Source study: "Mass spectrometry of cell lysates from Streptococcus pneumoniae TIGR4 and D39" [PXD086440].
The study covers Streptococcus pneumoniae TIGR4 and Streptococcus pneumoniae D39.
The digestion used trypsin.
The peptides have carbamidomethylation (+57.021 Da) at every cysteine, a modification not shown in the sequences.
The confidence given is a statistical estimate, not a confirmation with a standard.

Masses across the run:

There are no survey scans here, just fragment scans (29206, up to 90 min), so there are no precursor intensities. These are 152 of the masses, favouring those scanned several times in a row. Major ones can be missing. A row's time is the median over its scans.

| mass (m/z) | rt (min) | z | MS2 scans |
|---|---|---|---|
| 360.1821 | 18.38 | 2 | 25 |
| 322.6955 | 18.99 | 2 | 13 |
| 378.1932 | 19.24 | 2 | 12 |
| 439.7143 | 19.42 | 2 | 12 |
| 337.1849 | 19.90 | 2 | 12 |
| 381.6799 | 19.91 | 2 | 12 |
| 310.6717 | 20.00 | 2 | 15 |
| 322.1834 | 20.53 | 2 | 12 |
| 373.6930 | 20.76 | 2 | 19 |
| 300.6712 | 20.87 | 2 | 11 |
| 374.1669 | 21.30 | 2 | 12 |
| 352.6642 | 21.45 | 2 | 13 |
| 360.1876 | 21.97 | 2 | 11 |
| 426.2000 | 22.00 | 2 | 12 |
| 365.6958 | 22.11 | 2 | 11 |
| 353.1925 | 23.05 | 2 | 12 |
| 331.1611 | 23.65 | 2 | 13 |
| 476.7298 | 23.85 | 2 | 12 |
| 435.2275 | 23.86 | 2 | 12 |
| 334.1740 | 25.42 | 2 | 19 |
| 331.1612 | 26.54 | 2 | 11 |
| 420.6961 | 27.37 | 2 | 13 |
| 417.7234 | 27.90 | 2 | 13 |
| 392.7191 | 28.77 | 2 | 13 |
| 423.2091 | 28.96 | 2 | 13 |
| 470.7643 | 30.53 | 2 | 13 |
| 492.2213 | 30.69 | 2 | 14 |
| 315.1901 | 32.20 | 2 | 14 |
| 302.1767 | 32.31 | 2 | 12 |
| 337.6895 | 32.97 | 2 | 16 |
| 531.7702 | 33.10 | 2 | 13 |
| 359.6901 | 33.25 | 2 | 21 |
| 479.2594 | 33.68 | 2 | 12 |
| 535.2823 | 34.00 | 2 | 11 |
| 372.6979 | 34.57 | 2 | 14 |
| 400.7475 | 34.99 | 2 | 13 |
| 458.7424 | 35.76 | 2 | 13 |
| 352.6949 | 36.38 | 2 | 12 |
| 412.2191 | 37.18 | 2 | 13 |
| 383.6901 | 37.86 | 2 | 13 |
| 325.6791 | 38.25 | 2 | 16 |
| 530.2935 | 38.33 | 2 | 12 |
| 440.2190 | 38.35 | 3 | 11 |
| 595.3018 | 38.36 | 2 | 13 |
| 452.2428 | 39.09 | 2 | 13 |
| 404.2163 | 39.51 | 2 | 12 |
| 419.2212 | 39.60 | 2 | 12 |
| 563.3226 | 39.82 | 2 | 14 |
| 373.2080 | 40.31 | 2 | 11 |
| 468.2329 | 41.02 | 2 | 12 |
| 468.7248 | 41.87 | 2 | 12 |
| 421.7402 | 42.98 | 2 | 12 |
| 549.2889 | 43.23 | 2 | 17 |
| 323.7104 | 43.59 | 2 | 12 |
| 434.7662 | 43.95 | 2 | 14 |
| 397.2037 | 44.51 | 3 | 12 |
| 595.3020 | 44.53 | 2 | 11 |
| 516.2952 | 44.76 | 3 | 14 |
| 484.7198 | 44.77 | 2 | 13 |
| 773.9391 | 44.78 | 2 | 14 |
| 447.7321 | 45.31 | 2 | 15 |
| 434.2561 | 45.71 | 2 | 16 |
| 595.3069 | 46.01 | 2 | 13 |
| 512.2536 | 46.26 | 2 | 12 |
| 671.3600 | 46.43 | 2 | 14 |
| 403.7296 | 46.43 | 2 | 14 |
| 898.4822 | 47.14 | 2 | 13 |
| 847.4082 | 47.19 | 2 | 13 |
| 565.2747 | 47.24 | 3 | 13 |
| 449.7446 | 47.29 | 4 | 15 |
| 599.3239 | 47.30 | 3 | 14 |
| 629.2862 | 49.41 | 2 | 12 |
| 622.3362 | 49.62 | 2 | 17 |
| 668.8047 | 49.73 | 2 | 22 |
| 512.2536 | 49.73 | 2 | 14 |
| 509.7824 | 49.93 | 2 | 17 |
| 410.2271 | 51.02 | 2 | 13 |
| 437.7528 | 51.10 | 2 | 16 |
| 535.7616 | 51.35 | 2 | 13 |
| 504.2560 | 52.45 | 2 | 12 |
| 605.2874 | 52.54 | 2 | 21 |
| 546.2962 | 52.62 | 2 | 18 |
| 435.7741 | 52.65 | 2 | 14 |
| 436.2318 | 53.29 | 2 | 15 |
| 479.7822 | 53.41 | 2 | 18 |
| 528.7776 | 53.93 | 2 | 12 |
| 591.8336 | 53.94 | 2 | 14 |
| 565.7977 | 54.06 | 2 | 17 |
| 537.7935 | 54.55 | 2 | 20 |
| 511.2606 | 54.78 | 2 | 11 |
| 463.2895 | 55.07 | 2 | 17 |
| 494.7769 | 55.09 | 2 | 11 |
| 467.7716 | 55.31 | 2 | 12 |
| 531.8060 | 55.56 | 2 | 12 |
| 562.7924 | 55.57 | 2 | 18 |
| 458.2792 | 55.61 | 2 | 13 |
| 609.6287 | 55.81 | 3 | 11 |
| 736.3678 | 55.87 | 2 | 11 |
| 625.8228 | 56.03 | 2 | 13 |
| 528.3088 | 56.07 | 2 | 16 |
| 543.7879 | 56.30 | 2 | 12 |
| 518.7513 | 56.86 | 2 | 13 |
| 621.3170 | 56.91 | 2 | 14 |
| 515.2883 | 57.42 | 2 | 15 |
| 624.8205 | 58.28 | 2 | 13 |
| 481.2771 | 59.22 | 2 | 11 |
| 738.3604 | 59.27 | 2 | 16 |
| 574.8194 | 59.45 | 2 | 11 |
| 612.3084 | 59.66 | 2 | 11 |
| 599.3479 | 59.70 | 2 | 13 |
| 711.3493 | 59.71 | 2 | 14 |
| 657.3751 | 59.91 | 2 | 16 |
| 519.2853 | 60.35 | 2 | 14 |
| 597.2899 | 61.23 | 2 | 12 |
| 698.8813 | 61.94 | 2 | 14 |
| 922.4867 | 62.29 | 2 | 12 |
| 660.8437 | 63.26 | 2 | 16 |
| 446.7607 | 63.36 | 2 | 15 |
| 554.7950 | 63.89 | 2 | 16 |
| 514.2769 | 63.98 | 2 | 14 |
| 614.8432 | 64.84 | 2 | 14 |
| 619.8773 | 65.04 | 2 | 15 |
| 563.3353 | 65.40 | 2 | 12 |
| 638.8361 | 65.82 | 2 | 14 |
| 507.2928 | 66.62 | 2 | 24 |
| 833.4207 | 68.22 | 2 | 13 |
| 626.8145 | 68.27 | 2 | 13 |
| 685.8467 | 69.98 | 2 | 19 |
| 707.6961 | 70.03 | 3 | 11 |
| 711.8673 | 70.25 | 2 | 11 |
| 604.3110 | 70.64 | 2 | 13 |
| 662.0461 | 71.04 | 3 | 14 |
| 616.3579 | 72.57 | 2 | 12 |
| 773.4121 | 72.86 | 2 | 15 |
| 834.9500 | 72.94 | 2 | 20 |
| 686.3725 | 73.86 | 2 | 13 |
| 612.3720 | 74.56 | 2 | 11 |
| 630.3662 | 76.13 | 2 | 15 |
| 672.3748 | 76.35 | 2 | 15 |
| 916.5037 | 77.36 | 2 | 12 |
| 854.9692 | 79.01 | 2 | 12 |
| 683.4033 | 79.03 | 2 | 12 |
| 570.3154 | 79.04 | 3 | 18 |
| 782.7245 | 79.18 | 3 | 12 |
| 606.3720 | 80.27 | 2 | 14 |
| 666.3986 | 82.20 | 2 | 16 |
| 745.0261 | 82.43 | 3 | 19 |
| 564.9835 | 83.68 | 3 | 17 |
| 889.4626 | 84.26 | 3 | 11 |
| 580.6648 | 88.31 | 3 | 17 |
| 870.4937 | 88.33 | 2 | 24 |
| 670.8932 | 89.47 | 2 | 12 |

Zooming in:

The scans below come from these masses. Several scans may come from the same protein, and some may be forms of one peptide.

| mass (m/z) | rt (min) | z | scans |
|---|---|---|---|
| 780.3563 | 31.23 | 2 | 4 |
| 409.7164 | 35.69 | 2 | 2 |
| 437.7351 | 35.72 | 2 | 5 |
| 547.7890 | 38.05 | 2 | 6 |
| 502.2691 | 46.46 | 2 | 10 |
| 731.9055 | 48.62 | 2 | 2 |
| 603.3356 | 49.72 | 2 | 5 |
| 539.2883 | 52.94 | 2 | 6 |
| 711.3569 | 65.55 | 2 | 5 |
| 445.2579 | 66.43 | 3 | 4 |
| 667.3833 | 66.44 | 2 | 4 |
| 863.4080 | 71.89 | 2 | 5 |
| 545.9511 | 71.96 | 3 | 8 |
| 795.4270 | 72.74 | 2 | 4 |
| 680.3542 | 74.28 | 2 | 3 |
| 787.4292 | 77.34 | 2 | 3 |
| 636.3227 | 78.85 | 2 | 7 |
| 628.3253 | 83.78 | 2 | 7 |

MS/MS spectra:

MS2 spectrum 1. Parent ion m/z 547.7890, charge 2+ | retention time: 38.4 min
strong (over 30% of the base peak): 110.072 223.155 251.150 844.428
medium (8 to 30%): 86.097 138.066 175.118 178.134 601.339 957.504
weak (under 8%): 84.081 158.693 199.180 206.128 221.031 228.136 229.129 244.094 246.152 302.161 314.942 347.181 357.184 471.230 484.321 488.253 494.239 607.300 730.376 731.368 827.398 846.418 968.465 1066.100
Explained peaks: L/I immonium 86.097, H immonium 110.072, y1 175.118, a2 223.155, y2-NH3 229.129, NE internal 244.094, y2 246.152, b2 251.150, b3-H2O 347.181, y3-NH3 357.184, y4-NH3 471.230, y4 488.253, b4 494.239, y5 601.339, y6 730.376, y7-NH3 827.398, y7 844.428, y8 957.504
Candidate peptides:
- HINELNQAR 99%

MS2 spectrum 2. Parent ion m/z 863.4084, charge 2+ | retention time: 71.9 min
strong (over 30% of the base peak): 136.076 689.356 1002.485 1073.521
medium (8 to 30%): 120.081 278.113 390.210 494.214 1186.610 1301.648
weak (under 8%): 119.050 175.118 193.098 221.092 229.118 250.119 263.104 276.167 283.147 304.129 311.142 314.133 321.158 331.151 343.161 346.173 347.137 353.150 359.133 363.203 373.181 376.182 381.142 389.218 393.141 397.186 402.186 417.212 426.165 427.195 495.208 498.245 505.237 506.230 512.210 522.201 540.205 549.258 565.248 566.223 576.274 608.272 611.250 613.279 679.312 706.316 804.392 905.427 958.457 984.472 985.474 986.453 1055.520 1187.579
Explained peaks: F immonium 120.081, Y immonium 136.076, y1 175.118, GY-CO internal 193.098, GY internal 221.092, DL internal 229.118, a3 250.119, FD internal 263.104, y2 276.167, b3 278.113, PTD internal 314.133, y3-NH3 373.181, y3 390.210, YFD internal 426.165, y4 505.237, a5 512.210, b5-H2O 522.201, b5 540.205, y5 576.274, PTDLAD internal 613.279, y6 689.356, b7-H2O 706.316, y7 804.392, y8 905.427, y9-H2O 984.472, y9-H2O 13C 985.474, y9 1002.485, y10-H2O 1055.520, y10 1073.521, y11 1186.610, y12 1301.648
Candidate peptides:
- GGYFDLAPTDLADNTR 99%

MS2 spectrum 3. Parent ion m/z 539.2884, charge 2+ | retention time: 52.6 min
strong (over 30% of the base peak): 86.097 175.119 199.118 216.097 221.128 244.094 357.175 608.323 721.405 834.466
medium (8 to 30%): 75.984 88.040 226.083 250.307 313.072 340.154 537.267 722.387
Explained peaks: L/I immonium 86.097, y1 175.119, a2 216.097, b2-H2O 226.083, b2 244.094, b3-NH3 340.154, b3 357.175, y5 608.323, y6 721.405
Candidate peptides:
- NEIIAQYAR 99%

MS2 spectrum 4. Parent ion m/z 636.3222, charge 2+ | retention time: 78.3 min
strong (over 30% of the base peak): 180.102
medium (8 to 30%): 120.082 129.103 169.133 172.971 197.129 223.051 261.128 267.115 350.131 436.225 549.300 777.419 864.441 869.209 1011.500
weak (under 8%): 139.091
Explained peaks: F immonium 120.082, y1-H2O 129.103, b2-CH4SO 197.129, b2 261.128, FSD internal 350.131, y4 436.225, y5 549.300, y7 777.419, y8 864.441, y9 1011.500
Candidate peptides:
- LM(ox)FSDILGTMK 99%

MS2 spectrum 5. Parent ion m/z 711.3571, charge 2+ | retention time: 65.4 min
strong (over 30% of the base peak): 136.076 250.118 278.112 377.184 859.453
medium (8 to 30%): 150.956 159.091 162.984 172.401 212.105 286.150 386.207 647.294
Explained peaks: Y immonium 136.076, W immonium 159.091, a2 250.118, b2 278.112, b3 377.184, y3-NH3 386.207, y5 647.294, y7 859.453
Candidate peptides:
- NYVWIVDEQQK 90%

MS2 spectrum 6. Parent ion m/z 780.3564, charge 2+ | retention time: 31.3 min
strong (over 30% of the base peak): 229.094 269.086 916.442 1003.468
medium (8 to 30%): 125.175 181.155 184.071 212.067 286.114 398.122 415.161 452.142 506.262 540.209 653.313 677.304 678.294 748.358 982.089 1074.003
Explained peaks: b2-NH3 212.067, b2 229.094, b3-NH3 269.086, b3 286.114, b4 415.161, y5 506.262, b6-NH3 540.209, y8 748.358, y10 916.442, y11 1003.468
Candidate peptides:
- NNGEAASPAAGNNTGSK 90%

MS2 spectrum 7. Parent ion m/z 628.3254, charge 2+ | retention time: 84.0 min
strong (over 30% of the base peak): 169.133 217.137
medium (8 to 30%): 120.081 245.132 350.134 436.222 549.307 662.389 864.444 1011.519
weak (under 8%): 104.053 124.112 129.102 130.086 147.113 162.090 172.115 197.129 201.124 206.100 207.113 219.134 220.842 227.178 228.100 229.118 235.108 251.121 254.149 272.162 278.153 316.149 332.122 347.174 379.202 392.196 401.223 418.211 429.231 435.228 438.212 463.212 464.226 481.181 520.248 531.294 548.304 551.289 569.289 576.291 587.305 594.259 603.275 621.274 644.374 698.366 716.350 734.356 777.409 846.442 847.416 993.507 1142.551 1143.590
Relative to scan 4, the neutral mass is about 15.99 Da lighter. Shared peaks include that scan's y4, y5, y7, y8 and y9. Shifted by that mass: scan 4's b2 to 245.132.
Explained peaks: M immonium 104.053, F immonium 120.081, y1-H2O 129.102, y1-NH3 130.086, y1 147.113, DI-CO internal 201.124, FS-CO internal 207.113, a2 217.137, DI internal 229.118, FS internal 235.108, b2 245.132, LGT-H2O internal 254.149, LGT internal 272.162, y2 278.153, SDI internal 316.149, FSD-H2O internal 332.122, FSD internal 350.134, y3 379.202, b3 392.196, y4-H2O 418.211, SDIL internal 429.231, y4 436.222, y5-H2O 531.294, y5 549.307, b5 594.259, y6-H2O 644.374, y6 662.389, y7 777.409, y8-H2O 846.442, y8-NH3 847.416, y8 864.444, y9-H2O 993.507, y9 1011.519, y10 1142.551
Candidate peptides:
- LMFSDILGTMK 99%

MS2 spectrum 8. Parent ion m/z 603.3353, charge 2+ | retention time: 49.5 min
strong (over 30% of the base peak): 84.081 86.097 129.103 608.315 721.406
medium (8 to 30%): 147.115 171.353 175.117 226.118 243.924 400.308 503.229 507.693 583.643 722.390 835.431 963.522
Relative to scan 3, the neutral mass is about 128.09 Da heavier. Shared peaks include scan 3's y1, y5 and y6.
Explained peaks: K-NH3 immonium 84.081, L/I immonium 86.097, y1 175.117, b2-NH3 226.118, y5 608.315, y6 721.406, y8 963.522
Candidate peptides:
- KNEIIAQYAR 90%

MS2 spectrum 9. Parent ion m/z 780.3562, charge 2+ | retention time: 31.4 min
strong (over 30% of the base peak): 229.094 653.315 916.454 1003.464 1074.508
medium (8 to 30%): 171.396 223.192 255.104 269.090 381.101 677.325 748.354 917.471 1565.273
Same precursor as scan 6 and at about the same time. Recurring here: that scan's b2, y8, y10 and y11.
Explained peaks: b2 229.094, b3-NH3 269.090, y7 677.325, y8 748.354, y10 916.454, y11 1003.464, y12 1074.508
Candidate peptides:
- NNGEAASPAAGNNTGSK 90%

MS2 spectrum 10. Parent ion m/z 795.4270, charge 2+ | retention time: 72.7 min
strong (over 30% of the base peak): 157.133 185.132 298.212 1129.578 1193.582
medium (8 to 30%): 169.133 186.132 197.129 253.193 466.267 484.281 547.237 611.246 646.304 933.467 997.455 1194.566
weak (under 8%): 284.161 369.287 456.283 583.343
Explained peaks: a2 157.133, VP-CO internal 169.133, b2 185.132, VP internal 197.129, PVS internal 284.161, b3 298.212, PVSSL internal 484.281, y5-CH4SO 547.237, y5 611.246, y9 997.455, y11-CH4SO 1129.578, y11 1193.582
Candidate peptides:
- AILVPVSSLVM(ox)DDSK 90%

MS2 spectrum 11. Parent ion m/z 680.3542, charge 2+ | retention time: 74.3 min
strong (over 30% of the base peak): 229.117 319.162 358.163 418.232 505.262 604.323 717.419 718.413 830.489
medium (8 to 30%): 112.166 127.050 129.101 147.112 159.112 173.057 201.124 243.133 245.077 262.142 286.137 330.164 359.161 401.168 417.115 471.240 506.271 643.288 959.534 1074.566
Explained peaks: y1-H2O 129.101, y1 147.112, b2 173.057, DL-CO internal 201.124, DL internal 229.117, EI internal 243.133, DE internal 245.077, y2 262.142, b3 286.137, y3 319.162, LDE internal 358.163, b4 401.168, y4 418.232, y5 505.262, y6 604.323, b6 643.288, y7 717.419, y8 830.489, y9 959.534, y10 1074.566
Candidate peptides:
- GDLDEILVSVGDK 99%

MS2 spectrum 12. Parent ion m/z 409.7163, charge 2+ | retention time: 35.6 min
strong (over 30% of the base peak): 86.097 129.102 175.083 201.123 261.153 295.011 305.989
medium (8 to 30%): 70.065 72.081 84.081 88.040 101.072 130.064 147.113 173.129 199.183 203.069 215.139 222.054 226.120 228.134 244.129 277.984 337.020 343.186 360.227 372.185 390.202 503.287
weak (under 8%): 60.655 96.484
Explained peaks: K-NH3 immonium 84.081, L/I immonium 86.097, a1 88.040, y1-H2O 129.102, y1 147.113, b2 203.069, y2-NH3 244.129, y2 261.153, y3-H2O 372.185, y3 390.202, y4 503.287
Candidate peptides:
- DSLLENK 85%
- something unlisted 15%

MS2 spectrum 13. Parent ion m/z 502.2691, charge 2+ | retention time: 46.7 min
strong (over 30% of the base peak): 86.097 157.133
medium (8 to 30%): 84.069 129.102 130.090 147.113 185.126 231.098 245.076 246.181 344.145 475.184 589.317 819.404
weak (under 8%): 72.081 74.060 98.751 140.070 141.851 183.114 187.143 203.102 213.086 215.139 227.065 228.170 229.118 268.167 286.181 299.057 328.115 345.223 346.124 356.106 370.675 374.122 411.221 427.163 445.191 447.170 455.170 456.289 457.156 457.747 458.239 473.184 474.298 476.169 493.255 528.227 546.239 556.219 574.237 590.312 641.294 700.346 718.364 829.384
Explained peaks: V immonium 72.081, T immonium 74.060, L/I immonium 86.097, y1-H2O 129.102, y1 147.113, a2 157.133, b2 185.126, LT-CO internal 187.143, TE-CO internal 203.102, TE-H2O internal 213.086, LT internal 215.139, ED-H2O internal 227.065, y2-H2O 228.170, EV internal 229.118, TE internal 231.098, ED internal 245.076, y2 246.181, b3-H2O 268.167, b3 286.181, TED-H2O internal 328.115, DEV internal 344.145, TED internal 346.124, y4-H2O 456.289, y8-H2O++ 457.747, y8-NH3++ 458.239, EDEV internal 473.184, y4 474.298, precursor-H2O++ 493.255, y5 589.317, y6-H2O 700.346, y6 718.364, y7 819.404
Candidate peptides:
- ALTEDEVVK 99%

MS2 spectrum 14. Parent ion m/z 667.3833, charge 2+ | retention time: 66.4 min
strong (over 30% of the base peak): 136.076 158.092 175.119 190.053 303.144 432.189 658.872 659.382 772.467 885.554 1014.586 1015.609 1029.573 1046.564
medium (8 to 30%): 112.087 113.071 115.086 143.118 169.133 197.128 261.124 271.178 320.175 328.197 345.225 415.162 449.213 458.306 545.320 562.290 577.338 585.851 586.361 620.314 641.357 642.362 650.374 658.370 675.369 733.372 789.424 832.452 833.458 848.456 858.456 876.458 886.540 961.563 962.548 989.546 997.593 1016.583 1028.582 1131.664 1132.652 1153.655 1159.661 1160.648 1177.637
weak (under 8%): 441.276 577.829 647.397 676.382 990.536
Explained peaks: R-NH3 immonium 112.087, Y immonium 136.076, y1-NH3 158.092, y1 175.119, y2-NH3 271.178, b2-NH3 303.144, b2 320.175, y3-NH3 328.197, y3 345.225, b3-NH3 432.189, y4-NH3 441.276, b3 449.213, y4 458.306, b4 562.290, y10-NH3++ 577.338, y10++ 585.851, y6-NH3 642.362, precursor-H2O++ 658.370, precursor-NH3++ 658.872, y6 659.382, y7 772.467, b6 789.424, b7-H2O 858.456, b7 876.458, y8 885.554, b8 989.546, y9 1014.586, b9 1046.564, y10-NH3 1153.655, b10 1159.661
Candidate peptides:
- YRELINSLGLR 99%

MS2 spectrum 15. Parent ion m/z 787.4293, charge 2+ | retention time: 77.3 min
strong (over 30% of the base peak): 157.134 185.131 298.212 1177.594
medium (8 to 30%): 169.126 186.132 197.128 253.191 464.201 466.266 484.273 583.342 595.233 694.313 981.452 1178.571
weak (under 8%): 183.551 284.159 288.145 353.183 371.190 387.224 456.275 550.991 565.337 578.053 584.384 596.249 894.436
Relative to scan 10, the neutral mass is about 16.00 Da lighter. Recurring here: that scan's b2 and b3. Shifted by that mass: that scan's y9 to 981.452, y11 to 1177.594.
Explained peaks: a2 157.134, b2 185.131, VP internal 197.128, PVS internal 284.159, b3 298.212, VSSL internal 387.224, y4 464.201, y5 595.233, y6 694.313, y8 894.436, y9 981.452, y11 1177.594
Candidate peptides:
- AILVPVSSLVMDDSK 99%

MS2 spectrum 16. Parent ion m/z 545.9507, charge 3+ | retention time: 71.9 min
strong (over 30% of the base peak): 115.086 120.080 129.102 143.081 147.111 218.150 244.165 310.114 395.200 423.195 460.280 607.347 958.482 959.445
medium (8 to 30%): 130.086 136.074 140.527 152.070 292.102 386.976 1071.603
Explained peaks: a2 115.086, F immonium 120.080, y1-H2O 129.102, y1-NH3 130.086, Y immonium 136.074, b2 143.081, y1 147.111, y2 218.150, GDH internal 310.114, LGDH internal 423.195, y4 460.280, y5 607.347, y8 958.482
Candidate peptides:
- AALGDHIYTSFLEAK 90%

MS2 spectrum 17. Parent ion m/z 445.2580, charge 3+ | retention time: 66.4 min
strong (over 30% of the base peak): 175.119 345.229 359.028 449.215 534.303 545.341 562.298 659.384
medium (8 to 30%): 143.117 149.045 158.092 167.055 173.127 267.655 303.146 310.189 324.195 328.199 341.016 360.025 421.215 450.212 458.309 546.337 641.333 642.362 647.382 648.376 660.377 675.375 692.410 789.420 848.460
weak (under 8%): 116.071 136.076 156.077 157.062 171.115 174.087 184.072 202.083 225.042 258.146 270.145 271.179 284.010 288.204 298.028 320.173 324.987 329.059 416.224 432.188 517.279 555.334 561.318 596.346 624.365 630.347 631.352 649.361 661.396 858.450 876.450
The same neutral mass as scan 14, at another charge and at about the same time. Shared peaks include that scan's b3, b4, b6, b7, y1, y3, y4 and y6.
Explained peaks: Y immonium 136.076, LG-CO internal 143.117, y1-NH3 158.092, LG internal 171.115, NS-CO internal 174.087, y1 175.119, NS-H2O internal 184.072, NS internal 202.083, SLG internal 258.146, y2-NH3 271.179, y2 288.204, b2-NH3 303.146, b2 320.173, y3-NH3 328.199, y3 345.229, a3 421.215, b3-NH3 432.188, b3 449.215, y4 458.309, a4 534.303, y5 545.341, b4 562.298, y6-NH3 642.362, y6 659.384, b5 675.375, b6 789.420, a7 848.460, b7-H2O 858.450, b7 876.450
Candidate peptides:
- YRELINSLGLR 99%

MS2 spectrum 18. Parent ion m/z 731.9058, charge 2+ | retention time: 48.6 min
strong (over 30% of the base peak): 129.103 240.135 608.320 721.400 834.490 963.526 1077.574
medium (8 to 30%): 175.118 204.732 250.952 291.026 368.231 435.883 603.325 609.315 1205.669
Relative to scan 8, the neutral mass is about 257.14 Da heavier. Recurring here: scan 8's y1, y5, y6 and y8.
Explained peaks: y1 175.118, b2-H2O 240.135, b3-H2O 368.231, y10++ 603.325, y5 608.320, y6 721.400, y7 834.490, y8 963.526, y9 1077.574, y10 1205.669
Candidate peptides:
- EKKNEIIAQYAR 99%

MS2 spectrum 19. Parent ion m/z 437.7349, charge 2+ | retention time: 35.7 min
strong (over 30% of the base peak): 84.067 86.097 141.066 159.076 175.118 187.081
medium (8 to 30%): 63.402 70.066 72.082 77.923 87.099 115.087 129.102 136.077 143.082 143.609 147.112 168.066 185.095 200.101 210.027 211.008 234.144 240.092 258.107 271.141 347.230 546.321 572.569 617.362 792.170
Explained peaks: L/I immonium 86.097, L/I immonium 13C 87.099, y1-H2O 129.102, y1 147.112, a2 159.076, y2 234.144, b3 258.107, AAQ internal 271.141, y3 347.230, y5 546.321, y6 617.362
Candidate peptides:
- ADAAAQLSK 99%

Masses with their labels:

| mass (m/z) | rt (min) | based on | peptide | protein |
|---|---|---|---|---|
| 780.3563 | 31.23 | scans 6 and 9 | NNGEAASPAAGNNTGSK | Efflux transporter, RND family protein, MFP subunit (A0A0H2ZLT7) |
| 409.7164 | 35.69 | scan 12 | DSLLENK | - |
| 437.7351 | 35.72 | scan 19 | ADAAAQLSK | Efflux transporter, RND family protein, MFP subunit (A0A0H2ZLT7) |
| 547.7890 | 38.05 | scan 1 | HINELNQAR | Efflux transporter, RND family protein, MFP subunit (A0A0H2ZLT7) |
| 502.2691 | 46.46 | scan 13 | ALTEDEVVK | glnA |
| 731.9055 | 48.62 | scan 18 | EKKNEIIAQYAR | rpsO |
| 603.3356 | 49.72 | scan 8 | KNEIIAQYAR | rpsO |
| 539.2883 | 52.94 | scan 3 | NEIIAQYAR | rpsO |
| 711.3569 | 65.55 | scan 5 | NYVWIVDEQQK | Efflux transporter, RND family protein, MFP subunit (A0A0H2ZLT7) |
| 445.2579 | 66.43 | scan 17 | YRELINSLGLR | rpsO |
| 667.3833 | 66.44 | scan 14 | YRELINSLGLR | rpsO |
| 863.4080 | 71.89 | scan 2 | GGYFDLAPTDLADNTR | glnA |
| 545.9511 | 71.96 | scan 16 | AALGDHIYTSFLEAK | glnA |
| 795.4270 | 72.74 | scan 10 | AILVPVSSLVM(ox)DDSK | Efflux transporter, RND family protein, MFP subunit (A0A0H2ZLT7) |
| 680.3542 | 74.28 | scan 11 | GDLDEILVSVGDK | Efflux transporter, RND family protein, MFP subunit (A0A0H2ZLT7) |
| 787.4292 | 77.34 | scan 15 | AILVPVSSLVMDDSK | Efflux transporter, RND family protein, MFP subunit (A0A0H2ZLT7) |
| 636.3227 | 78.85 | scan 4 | LM(ox)FSDILGTMK | glnA |
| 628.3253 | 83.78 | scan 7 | LMFSDILGTMK | glnA |

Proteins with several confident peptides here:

- Scans 1, 5, 6, 9, 10, 11, 15 and 19: 6 peptides of Efflux transporter, RND family protein, MFP subunit (SPD_0686, A0A0H2ZLT7). These scans cover residues 81-93, 125-133, 181-189, 279-295 and 325-350 of its 399 residues.
- Scans 2, 4, 7, 13 and 16: 4 peptides of Glutamine synthetase (glnA, A0A0H2ZNI4). These scans cover residues 22-32, 155-170 and 402-425 of its 448 residues.
- Scans 3, 8, 14, 17 and 18: 4 peptides of Small ribosomal subunit protein uS15 (rpsO, Q04JE2). These scans cover residues 6-17 and 78-88 of its 89 residues.